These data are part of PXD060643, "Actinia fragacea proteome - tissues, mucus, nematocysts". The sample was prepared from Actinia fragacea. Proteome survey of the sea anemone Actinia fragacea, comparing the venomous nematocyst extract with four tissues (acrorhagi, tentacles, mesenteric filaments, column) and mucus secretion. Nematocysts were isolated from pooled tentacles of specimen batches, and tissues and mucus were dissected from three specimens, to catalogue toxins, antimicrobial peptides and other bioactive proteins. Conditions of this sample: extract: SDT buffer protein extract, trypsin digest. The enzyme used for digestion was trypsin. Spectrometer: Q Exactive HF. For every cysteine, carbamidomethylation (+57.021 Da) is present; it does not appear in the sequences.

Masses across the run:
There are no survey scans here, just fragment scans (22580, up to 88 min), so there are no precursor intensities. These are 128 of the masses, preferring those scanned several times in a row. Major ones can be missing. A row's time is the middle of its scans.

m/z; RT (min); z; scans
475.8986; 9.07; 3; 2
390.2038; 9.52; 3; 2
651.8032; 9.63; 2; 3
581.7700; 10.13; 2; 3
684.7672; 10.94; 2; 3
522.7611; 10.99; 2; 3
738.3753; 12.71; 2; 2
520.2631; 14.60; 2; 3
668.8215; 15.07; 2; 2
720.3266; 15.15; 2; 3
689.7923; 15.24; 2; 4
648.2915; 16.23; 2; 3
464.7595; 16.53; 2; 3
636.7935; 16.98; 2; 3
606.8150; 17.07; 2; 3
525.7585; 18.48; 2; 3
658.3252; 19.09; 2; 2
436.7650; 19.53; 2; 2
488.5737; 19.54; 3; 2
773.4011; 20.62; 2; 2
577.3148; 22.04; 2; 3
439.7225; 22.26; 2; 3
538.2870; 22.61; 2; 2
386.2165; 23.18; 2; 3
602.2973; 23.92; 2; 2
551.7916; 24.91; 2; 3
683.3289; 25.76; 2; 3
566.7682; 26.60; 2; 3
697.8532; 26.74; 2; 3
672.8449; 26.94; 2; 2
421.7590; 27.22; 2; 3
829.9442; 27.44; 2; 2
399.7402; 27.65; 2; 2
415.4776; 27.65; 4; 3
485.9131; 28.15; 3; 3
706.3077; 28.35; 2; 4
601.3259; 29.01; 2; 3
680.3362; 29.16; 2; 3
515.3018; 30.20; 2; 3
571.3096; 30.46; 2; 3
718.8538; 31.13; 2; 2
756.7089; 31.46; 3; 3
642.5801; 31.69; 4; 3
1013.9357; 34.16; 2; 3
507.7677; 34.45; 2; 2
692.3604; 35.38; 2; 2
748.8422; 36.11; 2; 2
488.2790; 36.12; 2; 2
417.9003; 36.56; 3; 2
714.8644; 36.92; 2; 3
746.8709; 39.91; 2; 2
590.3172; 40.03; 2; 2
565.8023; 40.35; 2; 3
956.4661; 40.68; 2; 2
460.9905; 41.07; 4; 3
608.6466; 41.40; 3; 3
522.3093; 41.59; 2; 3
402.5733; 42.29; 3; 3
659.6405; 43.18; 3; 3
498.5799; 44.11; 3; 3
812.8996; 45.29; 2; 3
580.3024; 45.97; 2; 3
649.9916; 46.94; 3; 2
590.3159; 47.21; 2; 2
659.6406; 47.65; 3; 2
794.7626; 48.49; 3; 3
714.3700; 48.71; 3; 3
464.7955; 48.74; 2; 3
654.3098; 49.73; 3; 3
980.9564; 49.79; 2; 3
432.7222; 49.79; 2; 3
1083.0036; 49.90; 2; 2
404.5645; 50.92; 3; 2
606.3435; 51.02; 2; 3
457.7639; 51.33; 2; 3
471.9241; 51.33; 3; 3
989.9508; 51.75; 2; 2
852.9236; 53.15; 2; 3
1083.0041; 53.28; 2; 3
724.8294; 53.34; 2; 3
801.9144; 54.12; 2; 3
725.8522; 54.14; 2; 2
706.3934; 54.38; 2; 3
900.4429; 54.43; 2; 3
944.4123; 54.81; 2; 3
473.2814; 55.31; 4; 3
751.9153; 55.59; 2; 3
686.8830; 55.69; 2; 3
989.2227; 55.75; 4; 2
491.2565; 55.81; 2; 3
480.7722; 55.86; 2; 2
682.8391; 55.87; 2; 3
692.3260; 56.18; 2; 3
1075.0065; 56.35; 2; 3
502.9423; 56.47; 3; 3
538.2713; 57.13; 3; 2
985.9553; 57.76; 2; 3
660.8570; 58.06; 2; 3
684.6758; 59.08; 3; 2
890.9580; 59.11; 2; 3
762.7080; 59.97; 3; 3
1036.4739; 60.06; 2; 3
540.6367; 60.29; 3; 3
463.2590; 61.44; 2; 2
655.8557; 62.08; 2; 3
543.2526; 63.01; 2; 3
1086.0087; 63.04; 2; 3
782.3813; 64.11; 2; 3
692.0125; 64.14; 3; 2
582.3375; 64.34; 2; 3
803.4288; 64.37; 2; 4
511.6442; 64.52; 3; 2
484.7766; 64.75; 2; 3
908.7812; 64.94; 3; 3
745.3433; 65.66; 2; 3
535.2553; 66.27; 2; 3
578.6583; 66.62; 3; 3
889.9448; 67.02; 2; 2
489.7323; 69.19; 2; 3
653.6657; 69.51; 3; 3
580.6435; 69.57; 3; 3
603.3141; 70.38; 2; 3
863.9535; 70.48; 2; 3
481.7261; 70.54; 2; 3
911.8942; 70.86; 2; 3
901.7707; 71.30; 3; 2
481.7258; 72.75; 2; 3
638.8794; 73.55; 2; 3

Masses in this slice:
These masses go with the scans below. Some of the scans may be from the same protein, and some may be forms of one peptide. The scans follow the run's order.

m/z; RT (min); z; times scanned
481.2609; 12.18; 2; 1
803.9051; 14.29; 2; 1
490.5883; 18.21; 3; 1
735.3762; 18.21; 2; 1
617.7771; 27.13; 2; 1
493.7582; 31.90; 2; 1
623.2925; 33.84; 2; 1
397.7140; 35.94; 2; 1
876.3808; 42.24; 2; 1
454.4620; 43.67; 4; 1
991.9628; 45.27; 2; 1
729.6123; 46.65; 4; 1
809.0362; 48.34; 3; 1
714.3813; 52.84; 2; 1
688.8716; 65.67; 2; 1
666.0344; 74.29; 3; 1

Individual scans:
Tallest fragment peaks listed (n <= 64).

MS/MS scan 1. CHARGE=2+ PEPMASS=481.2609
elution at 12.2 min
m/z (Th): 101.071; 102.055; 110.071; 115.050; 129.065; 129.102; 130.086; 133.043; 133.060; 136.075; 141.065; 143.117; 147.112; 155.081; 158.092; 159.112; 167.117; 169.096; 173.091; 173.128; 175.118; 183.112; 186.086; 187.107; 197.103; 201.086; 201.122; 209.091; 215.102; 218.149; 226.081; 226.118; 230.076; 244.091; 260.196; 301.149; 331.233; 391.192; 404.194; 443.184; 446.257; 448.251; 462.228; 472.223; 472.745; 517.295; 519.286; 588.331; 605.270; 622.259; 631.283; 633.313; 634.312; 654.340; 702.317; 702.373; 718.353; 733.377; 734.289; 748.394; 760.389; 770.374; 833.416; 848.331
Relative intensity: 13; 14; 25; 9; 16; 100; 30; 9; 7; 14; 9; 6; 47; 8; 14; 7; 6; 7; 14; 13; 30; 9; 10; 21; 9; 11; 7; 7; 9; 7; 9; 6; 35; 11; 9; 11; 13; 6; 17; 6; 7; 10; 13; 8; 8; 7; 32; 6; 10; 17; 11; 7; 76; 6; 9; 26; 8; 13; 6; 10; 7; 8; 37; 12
Fragment matches: none
Assignment: none found

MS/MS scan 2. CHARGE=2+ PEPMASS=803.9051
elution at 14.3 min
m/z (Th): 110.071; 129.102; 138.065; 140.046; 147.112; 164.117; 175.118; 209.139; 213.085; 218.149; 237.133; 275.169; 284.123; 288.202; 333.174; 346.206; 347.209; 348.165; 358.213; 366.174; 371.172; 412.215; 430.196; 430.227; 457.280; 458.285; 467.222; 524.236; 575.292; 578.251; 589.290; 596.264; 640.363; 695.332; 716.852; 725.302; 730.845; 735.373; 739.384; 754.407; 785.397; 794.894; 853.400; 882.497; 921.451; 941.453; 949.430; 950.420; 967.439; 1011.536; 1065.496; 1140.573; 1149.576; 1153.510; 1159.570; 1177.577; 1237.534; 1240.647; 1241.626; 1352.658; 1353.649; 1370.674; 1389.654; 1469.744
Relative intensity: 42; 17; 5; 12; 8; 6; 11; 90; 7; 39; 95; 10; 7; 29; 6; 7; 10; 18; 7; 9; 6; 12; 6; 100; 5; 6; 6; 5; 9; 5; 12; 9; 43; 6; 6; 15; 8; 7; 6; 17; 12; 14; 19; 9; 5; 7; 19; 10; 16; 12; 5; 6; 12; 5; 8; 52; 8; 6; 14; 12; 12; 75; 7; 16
Fragment matches:
y1+ +K: 147.112
y2+ +A: 218.149
y3+ +D: 333.174
y4+ +P: 430.227
y6+ +PL: 640.363
y7+ +N: 754.407
y8+ +K: 882.497
y9+ +E: 1011.536
y10+ +E: 1140.573
y11+ +T: 1241.626
y12+ +E: 1370.674
y13+ +V: 1469.744
y13++: 735.373
b2+ +HV: 237.133
b3+ +E: 366.174
b4+ +T: 467.222
b5+ +E: 596.264
b6+ +E: 725.302
b7+ +K: 853.400
b8+ +N: 967.439
b10+ +PL: 1177.577
b10++: 589.290
b12+ +PD: 1389.654
b12++: 695.332
b13++ +A: 730.845
y1-H2O+: 129.102
y4-H2O+: 412.215
y12-H2O+: 1352.658
y12-NH3+: 1353.649
b3-H2O+: 348.165
b5-H2O+: 578.251
b8-H2O+: 949.430
b8-NH3+: 950.420
b9-NH3++: 524.236
b10-H2O+: 1159.570
a2+: 209.139
a10+: 1149.576
p-H2O++: 794.894
int(PD): 213.085
int(PDA): 284.123
Imm-H: 110.071
Assignment: HVETEEKNPLPDAK (near certain, 99%)

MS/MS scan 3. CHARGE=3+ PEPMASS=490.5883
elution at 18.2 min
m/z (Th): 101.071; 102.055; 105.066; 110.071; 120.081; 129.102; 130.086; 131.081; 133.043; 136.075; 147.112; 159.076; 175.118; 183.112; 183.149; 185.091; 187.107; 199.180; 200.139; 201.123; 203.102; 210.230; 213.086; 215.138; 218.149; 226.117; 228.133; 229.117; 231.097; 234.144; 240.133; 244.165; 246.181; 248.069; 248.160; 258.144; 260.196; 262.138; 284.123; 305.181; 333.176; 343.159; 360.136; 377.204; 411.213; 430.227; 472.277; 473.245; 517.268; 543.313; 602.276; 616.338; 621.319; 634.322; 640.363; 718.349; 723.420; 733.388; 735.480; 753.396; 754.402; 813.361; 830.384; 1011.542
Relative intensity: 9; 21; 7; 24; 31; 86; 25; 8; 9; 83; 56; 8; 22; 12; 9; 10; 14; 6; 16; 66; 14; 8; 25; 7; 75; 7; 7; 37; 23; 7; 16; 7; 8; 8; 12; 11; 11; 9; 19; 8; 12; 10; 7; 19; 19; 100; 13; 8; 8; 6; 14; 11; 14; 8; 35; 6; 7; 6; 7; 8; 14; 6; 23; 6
Against scan 2, this peptide measures about 137.05 Da lighter. Shared peaks include scan 2's y1+, y2+, y3+, y4+, y6+, y7+ and y9+. Moved by the same mass: scan 2's b3+ to 229.117 (b2+ here), b8+ to 830.384 (b7+ here).
Fragment matches:
y1+ +K: 147.112
y2+ +A: 218.149
y3+ +D: 333.176
y4+ +P: 430.227
y5+ +L: 543.313
y6+ +P: 640.363
y7+ +N: 754.402
y9+ +EK: 1011.542
y11++ +TE: 621.319
b2+ +VE: 229.117
b7+: 830.384
y1-H2O+: 129.102
y1-NH3+: 130.086
y2-H2O+: 200.139
b7-NH3+: 813.361
a2+: 201.123
int(PDA): 284.123
int(ETE): 360.136
Imm-E: 102.055
Assignment: VETEEKNPLPDAK (near certain, 99%)

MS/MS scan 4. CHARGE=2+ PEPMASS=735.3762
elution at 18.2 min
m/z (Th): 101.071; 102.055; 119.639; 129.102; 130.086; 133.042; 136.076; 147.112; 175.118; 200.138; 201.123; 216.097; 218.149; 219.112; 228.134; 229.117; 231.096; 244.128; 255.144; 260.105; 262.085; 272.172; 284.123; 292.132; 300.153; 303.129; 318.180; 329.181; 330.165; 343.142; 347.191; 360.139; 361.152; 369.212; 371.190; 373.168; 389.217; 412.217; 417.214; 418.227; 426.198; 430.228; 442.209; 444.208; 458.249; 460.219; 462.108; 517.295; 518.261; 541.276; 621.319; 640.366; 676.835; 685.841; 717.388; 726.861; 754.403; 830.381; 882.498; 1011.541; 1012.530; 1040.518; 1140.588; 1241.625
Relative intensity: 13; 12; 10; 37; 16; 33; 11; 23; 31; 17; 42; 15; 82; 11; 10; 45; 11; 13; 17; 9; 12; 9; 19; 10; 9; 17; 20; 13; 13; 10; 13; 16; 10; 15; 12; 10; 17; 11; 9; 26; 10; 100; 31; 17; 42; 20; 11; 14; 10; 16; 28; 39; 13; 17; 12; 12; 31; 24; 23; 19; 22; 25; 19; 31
Same neutral mass as scan 3, in a different charge state and at about the same time. Recurring here: scan 3's b7+, y1+, y2+, y4+, y6+, y7+, y9+ and y11++.
Fragment matches:
y1+ +K: 147.112
y2+ +A: 218.149
y4+ +PD: 430.228
y6+ +PL: 640.366
y7+ +N: 754.403
y8+ +K: 882.498
y9+ +E: 1011.541
y10+ +E: 1140.588
y11+ +T: 1241.625
y11++: 621.319
y12++ +E: 685.841
b2+ +VE: 229.117
b3+ +T: 330.165
b7+: 830.381
b9+ +PL: 1040.518
y1-H2O+: 129.102
y1-NH3+: 130.086
y2-H2O+: 200.138
y4-H2O+: 412.217
y12-H2O++: 676.835
a2+: 201.123
a9+: 1012.530
p-NH3++: 726.861
int(ET): 231.096
int(PDA): 284.123
int(ETE): 360.139
Imm-E: 102.055
Assignment: VETEEKNPLPDAK (near certain, 99%)

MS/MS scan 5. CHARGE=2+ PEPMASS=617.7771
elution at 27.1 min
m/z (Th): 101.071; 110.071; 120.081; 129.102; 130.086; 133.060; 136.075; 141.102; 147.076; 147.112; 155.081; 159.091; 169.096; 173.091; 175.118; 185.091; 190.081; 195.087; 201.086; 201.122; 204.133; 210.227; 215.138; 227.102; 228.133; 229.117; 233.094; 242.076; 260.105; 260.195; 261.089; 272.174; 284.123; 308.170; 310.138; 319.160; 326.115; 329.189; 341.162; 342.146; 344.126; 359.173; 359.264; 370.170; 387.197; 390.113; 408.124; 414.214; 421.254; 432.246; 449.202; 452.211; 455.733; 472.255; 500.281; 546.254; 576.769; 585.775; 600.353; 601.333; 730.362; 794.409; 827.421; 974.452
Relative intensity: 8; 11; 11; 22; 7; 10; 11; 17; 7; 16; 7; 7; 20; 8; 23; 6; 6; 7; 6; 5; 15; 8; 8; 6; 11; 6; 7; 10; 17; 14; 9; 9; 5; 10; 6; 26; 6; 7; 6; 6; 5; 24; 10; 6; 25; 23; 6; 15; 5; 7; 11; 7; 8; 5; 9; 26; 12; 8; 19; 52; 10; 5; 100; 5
Fragment matches:
y1+ +R: 175.118
y3+ +PD: 387.197
y4+ +L: 500.281
y5+ +T: 601.333
y6+ +E: 730.362
y7+ +P: 827.421
y7++: 414.214
y8+ +M[Oxidation]: 974.452
b2+ +EM: 261.089
b3+ +M[Oxidation]: 408.124
y3-NH3+: 370.170
b3-CH4SO+: 344.126
b3-H2O+: 390.113
a2+: 233.094
p-CH4SO++: 585.775
Assignment: EMM[Oxidation]PETLPDR (near certain, 99%)

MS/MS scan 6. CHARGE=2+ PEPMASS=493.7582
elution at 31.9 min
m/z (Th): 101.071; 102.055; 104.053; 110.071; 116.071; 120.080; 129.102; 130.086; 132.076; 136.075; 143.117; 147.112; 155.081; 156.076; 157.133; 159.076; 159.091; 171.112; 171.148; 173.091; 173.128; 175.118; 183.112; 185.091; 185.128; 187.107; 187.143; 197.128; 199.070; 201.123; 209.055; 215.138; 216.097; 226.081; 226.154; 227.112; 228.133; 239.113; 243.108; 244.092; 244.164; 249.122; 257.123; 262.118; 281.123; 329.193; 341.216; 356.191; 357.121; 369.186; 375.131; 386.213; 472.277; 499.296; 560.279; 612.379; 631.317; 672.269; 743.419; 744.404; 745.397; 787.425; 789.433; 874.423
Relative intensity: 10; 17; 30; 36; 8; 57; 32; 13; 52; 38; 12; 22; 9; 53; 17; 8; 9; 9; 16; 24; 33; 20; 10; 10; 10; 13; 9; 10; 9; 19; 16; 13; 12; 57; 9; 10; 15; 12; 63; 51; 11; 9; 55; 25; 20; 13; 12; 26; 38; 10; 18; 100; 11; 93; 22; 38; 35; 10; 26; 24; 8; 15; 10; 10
Fragment matches:
y1+ +R: 175.118
y3+ +PG: 329.193
y4+ +G: 386.213
y5+ +L: 499.296
y6+ +L: 612.379
y7+ +M: 743.419
b2+ +EN: 244.092
b3+ +M: 375.131
y4-NH3+: 369.186
b2-H2O+: 226.081
b3-H2O+: 357.121
a1+: 102.055
a2+: 216.097
Imm-M: 104.053
Assignment: ENMLLGPGR (near certain, 99%)

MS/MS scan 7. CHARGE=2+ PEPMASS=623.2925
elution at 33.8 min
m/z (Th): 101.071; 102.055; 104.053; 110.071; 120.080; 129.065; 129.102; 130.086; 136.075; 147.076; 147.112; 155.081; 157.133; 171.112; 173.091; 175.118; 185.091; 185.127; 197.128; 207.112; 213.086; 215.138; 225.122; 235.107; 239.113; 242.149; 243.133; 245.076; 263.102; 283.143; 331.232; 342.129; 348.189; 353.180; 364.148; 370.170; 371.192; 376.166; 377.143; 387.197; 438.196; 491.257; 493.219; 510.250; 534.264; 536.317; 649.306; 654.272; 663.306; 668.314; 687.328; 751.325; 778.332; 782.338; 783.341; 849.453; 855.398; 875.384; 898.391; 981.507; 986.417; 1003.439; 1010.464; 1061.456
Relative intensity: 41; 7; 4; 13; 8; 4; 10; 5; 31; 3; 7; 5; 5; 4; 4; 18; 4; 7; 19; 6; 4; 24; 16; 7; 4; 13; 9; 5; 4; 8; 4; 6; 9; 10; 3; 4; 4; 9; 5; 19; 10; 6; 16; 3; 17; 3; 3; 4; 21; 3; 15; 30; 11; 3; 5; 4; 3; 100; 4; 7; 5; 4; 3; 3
Fragment matches:
y1+ +R: 175.118
y3+ +PD: 387.197
y4+ +F: 534.264
y5+ +E: 663.306
y6+ +D: 778.332
y7+ +P: 875.384
y7++: 438.196
y8+ +Q: 1003.439
b2+ +EL: 243.133
b3+ +Q: 371.192
y3-NH3+: 370.170
y8-NH3+: 986.417
y8-H2O++: 493.219
b2-H2O+: 225.122
b3-H2O+: 353.180
a1+: 102.055
a2+: 215.138
int(PD-CO): 185.091
int(PD): 213.086
int(LQ): 242.149
int(DE): 245.076
int(PDE): 342.129
Imm-Q: 101.071
Imm-F: 120.080
Assignment: ELQPDEFPDR (near certain, 99%)

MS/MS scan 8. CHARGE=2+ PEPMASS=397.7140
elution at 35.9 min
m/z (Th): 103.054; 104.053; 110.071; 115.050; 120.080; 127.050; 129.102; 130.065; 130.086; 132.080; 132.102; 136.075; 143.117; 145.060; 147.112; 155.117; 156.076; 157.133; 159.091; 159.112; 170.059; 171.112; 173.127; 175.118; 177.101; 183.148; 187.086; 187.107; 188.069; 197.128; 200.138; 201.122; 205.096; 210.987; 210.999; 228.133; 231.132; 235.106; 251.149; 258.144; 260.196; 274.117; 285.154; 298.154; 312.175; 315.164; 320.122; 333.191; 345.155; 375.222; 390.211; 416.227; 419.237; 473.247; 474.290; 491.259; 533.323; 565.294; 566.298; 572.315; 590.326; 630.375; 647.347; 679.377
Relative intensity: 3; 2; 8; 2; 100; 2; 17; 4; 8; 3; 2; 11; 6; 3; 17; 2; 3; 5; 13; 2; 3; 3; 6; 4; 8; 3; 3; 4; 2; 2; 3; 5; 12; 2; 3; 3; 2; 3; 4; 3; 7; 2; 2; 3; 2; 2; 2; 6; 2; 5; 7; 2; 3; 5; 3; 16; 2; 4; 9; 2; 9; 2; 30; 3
Fragment matches:
y1+ +K: 147.112
y2+ +W: 333.191
y3+ +G: 390.211
y4+ +T: 491.259
y5+ +V: 590.326
y6+ +G: 647.347
b2+ +FG: 205.096
y1-H2O+: 129.102
y1-NH3+: 130.086
y4-H2O+: 473.247
y5-H2O+: 572.315
b2-H2O+: 187.086
a2+: 177.101
int(VT-CO): 173.127
int(VT): 201.122
int(GVT): 258.144
int(GVTG): 315.164
int(TGW): 345.155
Imm-F: 120.080
Imm-W: 159.091
Assignment: FGVTGWK (near certain, 99%)

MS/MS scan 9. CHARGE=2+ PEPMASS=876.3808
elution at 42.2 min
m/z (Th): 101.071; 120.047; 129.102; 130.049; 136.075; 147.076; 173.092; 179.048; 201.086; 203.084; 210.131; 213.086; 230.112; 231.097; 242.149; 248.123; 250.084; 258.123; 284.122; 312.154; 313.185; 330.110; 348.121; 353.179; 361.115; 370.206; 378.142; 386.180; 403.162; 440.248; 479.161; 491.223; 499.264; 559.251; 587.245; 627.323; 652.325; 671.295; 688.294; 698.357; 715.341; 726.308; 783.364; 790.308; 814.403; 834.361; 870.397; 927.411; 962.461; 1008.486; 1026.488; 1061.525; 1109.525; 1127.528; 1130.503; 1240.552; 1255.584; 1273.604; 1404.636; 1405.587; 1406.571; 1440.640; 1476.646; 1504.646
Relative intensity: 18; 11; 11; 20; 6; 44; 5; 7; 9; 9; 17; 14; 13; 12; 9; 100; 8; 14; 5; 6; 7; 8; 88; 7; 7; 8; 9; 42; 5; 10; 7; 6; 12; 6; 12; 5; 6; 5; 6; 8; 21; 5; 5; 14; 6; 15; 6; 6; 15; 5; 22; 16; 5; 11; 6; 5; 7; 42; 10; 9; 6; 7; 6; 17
Fragment matches:
y1+ +Q: 147.076
y2+ +T: 248.123
y8+: 834.361
y9+ +K: 962.461
y10+ +V: 1061.525
y12+ +PD: 1273.604
y13+ +M: 1404.636
b2+ +AE: 201.086
b3+ +M[Oxidation]: 348.121
b4+ +M: 479.161
b7+ +PDV: 790.308
b13+: 1405.587
b14+ +V: 1504.646
y1-NH3+: 130.049
y2-H2O+: 230.112
y2-NH3+: 231.097
y12-H2O+: 1255.584
b3-CH4SO+: 284.122
b3-H2O+: 330.110
b7-CH4SO+: 726.308
b14-CH4SO+: 1440.640
a2+: 173.092
a14+: 1476.646
int(PD): 213.086
int(PDV): 312.154
int(PDVK): 440.248
int(PDMSGV): 587.245
int(PDVKPD): 652.325
Imm-Q: 101.071
Assignment: AEM[Oxidation]MPDVKPDMSGVTQ (very likely, 90%)

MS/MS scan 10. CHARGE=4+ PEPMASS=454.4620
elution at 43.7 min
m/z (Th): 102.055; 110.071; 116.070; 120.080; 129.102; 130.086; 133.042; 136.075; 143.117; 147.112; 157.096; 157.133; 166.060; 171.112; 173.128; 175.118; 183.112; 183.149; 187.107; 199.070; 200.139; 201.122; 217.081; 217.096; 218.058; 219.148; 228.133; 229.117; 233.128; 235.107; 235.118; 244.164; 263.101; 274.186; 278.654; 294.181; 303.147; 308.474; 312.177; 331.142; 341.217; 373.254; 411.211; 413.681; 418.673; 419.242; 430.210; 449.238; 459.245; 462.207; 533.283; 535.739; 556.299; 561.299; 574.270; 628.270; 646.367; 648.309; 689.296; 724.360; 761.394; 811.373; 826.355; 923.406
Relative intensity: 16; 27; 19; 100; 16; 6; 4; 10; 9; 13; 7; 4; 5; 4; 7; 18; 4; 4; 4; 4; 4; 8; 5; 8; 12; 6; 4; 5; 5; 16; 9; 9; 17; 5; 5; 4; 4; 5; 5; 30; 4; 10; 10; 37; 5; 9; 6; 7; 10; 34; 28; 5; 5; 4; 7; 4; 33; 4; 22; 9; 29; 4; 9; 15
Fragment matches:
y1+ +R: 175.118
y2+ +H: 312.177
y3+ +F: 459.245
y4+ +D: 574.270
y5+ +D: 689.296
y6+ +H: 826.355
y6++: 413.681
y7+ +P: 923.406
y7++: 462.207
y7+++: 308.474
y8++ +F: 535.739
b2+ +CG: 218.058
b3+ +L: 331.142
b4+ +V: 430.210
b6-H2O+: 628.270
a1+: 133.042
a3+: 303.147
int(GL-CO): 143.117
int(GL): 171.112
int(VS): 187.107
int(SE-H2O): 199.070
int(EV-CO): 201.122
int(SE): 217.081
int(EV): 229.117
int(DF-CO): 235.107
int(PH): 235.118
int(DF): 263.101
Imm-E: 102.055
Imm-H: 110.071
Imm-F: 120.080
Assignment: CGLVSEVFPHDDFHR (near certain, 99%)

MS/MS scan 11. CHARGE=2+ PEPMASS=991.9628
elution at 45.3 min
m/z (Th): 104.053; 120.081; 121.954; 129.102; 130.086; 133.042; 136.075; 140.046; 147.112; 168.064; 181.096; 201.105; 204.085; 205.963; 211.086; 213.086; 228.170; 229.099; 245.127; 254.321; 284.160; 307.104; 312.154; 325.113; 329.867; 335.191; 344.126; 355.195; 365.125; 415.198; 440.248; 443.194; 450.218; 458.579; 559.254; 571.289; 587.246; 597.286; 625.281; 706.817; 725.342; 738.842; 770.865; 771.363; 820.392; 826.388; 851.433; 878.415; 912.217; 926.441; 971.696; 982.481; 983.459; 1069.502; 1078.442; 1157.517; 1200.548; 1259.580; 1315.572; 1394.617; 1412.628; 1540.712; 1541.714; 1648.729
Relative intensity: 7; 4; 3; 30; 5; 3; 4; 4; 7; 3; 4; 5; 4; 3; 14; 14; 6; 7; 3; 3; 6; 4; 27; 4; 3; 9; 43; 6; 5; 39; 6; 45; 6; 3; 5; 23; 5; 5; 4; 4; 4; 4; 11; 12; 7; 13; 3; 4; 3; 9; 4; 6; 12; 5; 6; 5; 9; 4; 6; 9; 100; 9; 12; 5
Fragment matches:
y1+ +K: 147.112
y3+ +ST: 335.191
y4+ +D: 450.218
y5+ +F: 597.286
y6+ +Q: 725.342
y7+ +T: 826.388
y9+ +GV: 982.481
y10+ +S: 1069.502
y11+ +M: 1200.548
y12+ +D: 1315.572
y13+ +P: 1412.628
y13++: 706.817
y14+ +K: 1540.712
y14++: 770.865
y15++ +V: 820.392
y17++ +PD: 926.441
b2+ +MP: 229.099
b3+ +D: 344.126
b4+ +V: 443.194
b5+ +K: 571.289
b11+: 1157.517
b15+: 1648.729
y1-H2O+: 129.102
y1-NH3+: 130.086
y13-H2O+: 1394.617
b2-H2O+: 211.086
a2+: 201.105
a4+: 415.198
p-NH3++: 983.459
int(PD): 213.086
int(VK): 228.170
int(PDV): 312.154
int(PDVK): 440.248
int(PDMSGV): 587.246
Imm-M: 104.053
Imm-F: 120.081
y14++ 13C: 771.363
y14+ 13C: 1541.714
Assignment: MPDVKPDMSGVTQFDSTK (near certain, 99%)

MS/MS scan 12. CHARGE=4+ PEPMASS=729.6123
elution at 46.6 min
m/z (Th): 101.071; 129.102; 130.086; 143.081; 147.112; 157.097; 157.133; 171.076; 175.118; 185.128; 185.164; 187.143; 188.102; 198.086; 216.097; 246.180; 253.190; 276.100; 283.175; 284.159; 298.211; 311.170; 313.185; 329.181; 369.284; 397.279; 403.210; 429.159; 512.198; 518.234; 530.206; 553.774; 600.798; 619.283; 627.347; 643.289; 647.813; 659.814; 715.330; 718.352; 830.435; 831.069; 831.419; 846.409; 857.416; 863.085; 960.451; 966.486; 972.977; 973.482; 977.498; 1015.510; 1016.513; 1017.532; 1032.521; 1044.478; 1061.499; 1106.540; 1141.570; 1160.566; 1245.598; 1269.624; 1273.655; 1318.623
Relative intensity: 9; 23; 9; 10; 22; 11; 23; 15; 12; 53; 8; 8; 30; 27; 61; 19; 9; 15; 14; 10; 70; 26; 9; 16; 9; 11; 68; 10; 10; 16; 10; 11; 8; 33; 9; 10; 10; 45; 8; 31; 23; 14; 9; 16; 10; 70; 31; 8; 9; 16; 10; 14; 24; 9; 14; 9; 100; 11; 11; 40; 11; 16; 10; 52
Fragment matches:
y1+ +K: 147.112
y2+ +V: 246.180
y7+: 830.435
y8+ +F: 977.498
y9+ +E: 1106.540
y9++: 553.774
y11+ +PD: 1318.623
y11++: 659.814
y16++: 972.977
y21++: 1245.598
y22+++ +P: 863.085
b2+ +NT: 216.097
b3+ +L: 329.181
y1-H2O+: 129.102
y1-NH3+: 130.086
y12-NH3++: 715.330
b2-H2O+: 198.086
b3-H2O+: 311.170
a2+: 188.102
int(PSDE): 429.159
int(PSDET): 530.206
int(PSDETI): 643.289
Imm-Q: 101.071
y16++ 13C: 973.482
Assignment: NTLPSDETIKQELQPDEFPDRSEVK (very likely, 90%)

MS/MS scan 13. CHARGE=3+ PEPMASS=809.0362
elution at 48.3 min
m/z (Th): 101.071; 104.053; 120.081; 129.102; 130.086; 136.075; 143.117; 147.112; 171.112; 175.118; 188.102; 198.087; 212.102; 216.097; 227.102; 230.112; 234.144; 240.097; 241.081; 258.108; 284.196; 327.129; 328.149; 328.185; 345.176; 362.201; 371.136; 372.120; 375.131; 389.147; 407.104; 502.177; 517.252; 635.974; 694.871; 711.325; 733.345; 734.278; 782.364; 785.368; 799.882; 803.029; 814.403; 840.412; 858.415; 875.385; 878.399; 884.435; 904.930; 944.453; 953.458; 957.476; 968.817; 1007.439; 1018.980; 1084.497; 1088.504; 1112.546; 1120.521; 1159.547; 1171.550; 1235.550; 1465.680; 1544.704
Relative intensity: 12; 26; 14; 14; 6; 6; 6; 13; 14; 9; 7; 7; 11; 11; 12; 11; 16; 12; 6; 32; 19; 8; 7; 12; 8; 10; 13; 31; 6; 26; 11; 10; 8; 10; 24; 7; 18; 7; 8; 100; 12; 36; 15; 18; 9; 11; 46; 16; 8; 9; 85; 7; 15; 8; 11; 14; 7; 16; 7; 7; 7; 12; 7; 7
Fragment matches:
y1+ +K: 147.112
y2+ +S: 234.144
y3+ +Q: 362.201
y6+ +SFD: 711.325
y7+ +A: 782.364
y13+: 1465.680
y13++: 733.345
y15++ +TL: 840.412
y16++ +E: 904.930
y17++ +P: 953.458
y18++ +M: 1018.980
y19++ +M: 1084.497
b2+ +QE: 258.108
b3+ +M: 389.147
y1-H2O+: 129.102
y1-NH3+: 130.086
y3-NH3+: 345.176
y17-H2O++: 944.453
b2-H2O+: 240.097
b2-NH3+: 241.081
b3-H2O+: 371.136
b3-NH3+: 372.120
b4-H2O+: 502.177
a1+: 101.071
a2+: 230.112
p-H2O+++: 803.029
int(QS-CO): 188.102
int(QS-H2O): 198.087
int(QS): 216.097
int(PE): 227.102
int(PET): 328.149
Imm-M: 104.053
Imm-F: 120.081
Assignment: QEMMPETLPDRSEVASFDQSK (near certain, 99%)
Further peaks fit a co-eluting peptide: AVLVDLEPGTM[Oxidation]DSVR, charge 2, m/z 809.41; its peaks: b2+ 171.112, y1+ 175.118, b3+ 284.196, y8+ 878.399, y9+ 1007.439, y10+ 1120.521, y11+ 1235.550

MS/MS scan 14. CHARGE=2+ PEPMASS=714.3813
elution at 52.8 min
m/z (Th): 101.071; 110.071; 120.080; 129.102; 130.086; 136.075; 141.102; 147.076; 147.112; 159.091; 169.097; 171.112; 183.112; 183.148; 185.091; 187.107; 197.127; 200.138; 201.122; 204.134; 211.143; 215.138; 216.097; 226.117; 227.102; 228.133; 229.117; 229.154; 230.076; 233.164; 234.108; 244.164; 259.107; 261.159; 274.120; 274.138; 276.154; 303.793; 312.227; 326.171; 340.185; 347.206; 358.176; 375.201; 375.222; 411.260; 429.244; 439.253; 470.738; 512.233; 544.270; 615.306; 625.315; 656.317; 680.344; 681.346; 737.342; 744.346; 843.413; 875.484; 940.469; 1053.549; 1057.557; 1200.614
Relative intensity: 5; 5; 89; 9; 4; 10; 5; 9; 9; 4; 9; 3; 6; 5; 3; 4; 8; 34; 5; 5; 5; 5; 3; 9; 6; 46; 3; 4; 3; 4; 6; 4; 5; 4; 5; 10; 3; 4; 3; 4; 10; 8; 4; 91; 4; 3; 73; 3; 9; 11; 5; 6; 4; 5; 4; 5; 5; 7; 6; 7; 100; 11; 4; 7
Fragment matches:
y1+ +K: 147.112
y2+ +G: 204.134
y4+ +PQ: 429.244
y5+ +D: 544.270
y6+ +A: 615.306
y7+ +E: 744.346
y8+ +V: 843.413
y9+ +P: 940.469
y9++: 470.738
y10+ +I: 1053.549
y11+ +F: 1200.614
b2+ +NL: 228.133
b3+ +F: 375.201
y1-H2O+: 129.102
y1-NH3+: 130.086
y2-NH3+: 187.107
b3-NH3+: 358.176
a2+: 200.138
a3+: 347.206
int(IP-CO): 183.148
int(PV): 197.127
int(VE-CO): 201.122
int(IP): 211.143
int(PQ): 226.117
int(VE): 229.117
int(LF-CO): 233.164
int(LF): 261.159
int(PVE): 326.171
int(IPVE): 439.253
int(PVEAD): 512.233
Imm-Q: 101.071
Imm-F: 120.080
Assignment: NLFIPVEADPQGK (near certain, 99%)

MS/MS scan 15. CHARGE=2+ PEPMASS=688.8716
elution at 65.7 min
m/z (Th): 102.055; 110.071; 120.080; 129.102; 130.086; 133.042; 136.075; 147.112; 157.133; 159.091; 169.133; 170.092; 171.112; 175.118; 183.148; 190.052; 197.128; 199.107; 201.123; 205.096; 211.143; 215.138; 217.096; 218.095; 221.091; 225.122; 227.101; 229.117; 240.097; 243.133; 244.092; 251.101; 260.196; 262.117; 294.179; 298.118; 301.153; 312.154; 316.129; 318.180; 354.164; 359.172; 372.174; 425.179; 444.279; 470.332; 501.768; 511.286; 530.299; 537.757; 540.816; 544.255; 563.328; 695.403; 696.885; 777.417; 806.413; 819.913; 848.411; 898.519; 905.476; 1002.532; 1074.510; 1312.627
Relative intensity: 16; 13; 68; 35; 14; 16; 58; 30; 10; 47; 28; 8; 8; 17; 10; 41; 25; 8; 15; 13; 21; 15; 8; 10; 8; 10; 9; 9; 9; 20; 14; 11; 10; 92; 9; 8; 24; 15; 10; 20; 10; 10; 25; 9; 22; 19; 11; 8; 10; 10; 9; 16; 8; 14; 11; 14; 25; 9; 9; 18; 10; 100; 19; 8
Fragment matches: none
Assignment: no confident match

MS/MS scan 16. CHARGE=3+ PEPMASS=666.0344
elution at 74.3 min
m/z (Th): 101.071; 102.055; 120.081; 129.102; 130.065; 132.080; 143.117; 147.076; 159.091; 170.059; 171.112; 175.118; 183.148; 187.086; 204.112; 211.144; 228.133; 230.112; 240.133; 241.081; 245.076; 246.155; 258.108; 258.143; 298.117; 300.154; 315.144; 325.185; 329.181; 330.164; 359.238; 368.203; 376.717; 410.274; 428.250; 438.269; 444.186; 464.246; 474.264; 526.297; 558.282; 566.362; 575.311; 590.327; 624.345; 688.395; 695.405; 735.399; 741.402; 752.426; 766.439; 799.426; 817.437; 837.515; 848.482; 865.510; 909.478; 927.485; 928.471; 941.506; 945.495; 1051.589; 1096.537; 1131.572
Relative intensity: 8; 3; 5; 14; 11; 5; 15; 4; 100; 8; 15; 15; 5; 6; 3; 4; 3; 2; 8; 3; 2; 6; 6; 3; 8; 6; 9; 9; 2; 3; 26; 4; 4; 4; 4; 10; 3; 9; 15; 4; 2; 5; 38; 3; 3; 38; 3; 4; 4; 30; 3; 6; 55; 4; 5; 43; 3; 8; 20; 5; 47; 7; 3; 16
Fragment matches:
y1+ +R: 175.118
y2+ +A: 246.155
y3+ +L: 359.238
y4+ +D: 474.264
y5+ +T: 575.311
y6+ +L: 688.395
y7+ +E: 817.437
y8+ +Q: 945.495
y9+ +W: 1131.572
b2+ +VA: 171.112
b3+ +E: 300.154
b4+ +K: 428.250
b7+ +PLN: 752.426
b7++: 376.717
b8+ +I: 865.510
b9+ +W: 1051.589
b9++: 526.297
b10++ +Q: 590.327
y5-NH3+: 558.282
y7-H2O+: 799.426
y8-H2O+: 927.485
y8-NH3+: 928.471
y8-H2O++: 464.246
b7-NH3+: 735.399
b7-NH3++: 368.203
b8-NH3+: 848.482
a2+: 143.117
a8+: 837.515
int(PL-CO): 183.148
int(PL): 211.144
int(LN): 228.133
int(QE-CO): 230.112
int(EK-H2O): 240.133
int(QE): 258.108
int(EK): 258.143
int(WQ): 315.144
int(PLN): 325.185
int(AEK): 329.181
int(LTD): 330.164
int(PLNI): 438.269
int(WQE): 444.186
int(PLNIW): 624.345
Imm-Q: 101.071
Imm-E: 102.055
Imm-W: 159.091
Assignment: VAEKPLNIWQELTDLAR (near certain, 99%)

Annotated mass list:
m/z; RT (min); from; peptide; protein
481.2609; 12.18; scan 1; unlabelled; -
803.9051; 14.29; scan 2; HVETEEKNPLPDAK; Microtubule-associated protein futsch-like (A0A6P8ICI1)
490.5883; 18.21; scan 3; VETEEKNPLPDAK; Microtubule-associated protein futsch-like (A0A6P8ICI1)
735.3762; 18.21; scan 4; VETEEKNPLPDAK; Microtubule-associated protein futsch-like (A0A6P8ICI1)
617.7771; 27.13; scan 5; EMM[Oxidation]PETLPDR; Microtubule-associated protein futsch-like (A0A6P8ICI1)
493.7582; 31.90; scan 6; ENMLLGPGR; Acyl-CoA dehydrogenase family member 10-like (A0A6P8HTJ2)
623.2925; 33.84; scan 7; ELQPDEFPDR; Microtubule-associated protein futsch-like (A0A6P8ICI1)
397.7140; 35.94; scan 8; FGVTGWK; Kynurenine--oxoglutarate transaminase 3-like (A0A6P8HMP6)
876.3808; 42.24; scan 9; AEM[Oxidation]MPDVKPDMSGVTQ; Microtubule-associated protein futsch-like (A0A6P8ICI1)
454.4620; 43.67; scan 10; CGLVSEVFPHDDFHR; Enoyl-CoA delta isomerase 2, mitochondrial-like (A0A6P8IT68)
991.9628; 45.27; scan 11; MPDVKPDMSGVTQFDSTK; Microtubule-associated protein futsch-like (A0A6P8ICI1)
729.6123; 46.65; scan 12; NTLPSDETIKQELQPDEFPDRSEVK; Microtubule-associated protein futsch-like (A0A6P8ICI1)
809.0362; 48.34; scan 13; QEMMPETLPDRSEVASFDQSK; Microtubule-associated protein futsch-like (A0A6P8ICI1)
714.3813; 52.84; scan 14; NLFIPVEADPQGK; Acyl-CoA dehydrogenase family member 10-like (A0A6P8HTJ2)
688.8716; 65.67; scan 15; unlabelled; -
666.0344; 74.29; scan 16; VAEKPLNIWQELTDLAR; Kynurenine--oxoglutarate transaminase 3-like (A0A6P8HMP6)

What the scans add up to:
- Scans 2, 3, 4, 5, 7, 9, 11, 12 and 13: 8 peptides of Microtubule-associated protein futsch-like (LOC116298974, A0A6P8ICI1, Actinia tenebrosa). These scans cover residues 28-52, 115-135, 267-287 and 326-339 of its 348 residues.
- Scans 6 and 14: 2 peptides of Acyl-CoA dehydrogenase family member 10-like (LOC116292790, A0A6P8HTJ2, Actinia tenebrosa). These scans cover residues 686-698 and 868-876 of its 1032 residues.
- Scans 8 and 16: 2 peptides of Kynurenine--oxoglutarate transaminase 3-like (LOC116293035, A0A6P8HMP6, Actinia tenebrosa). These scans cover residues 64-80 and 300-306 of its 472 residues.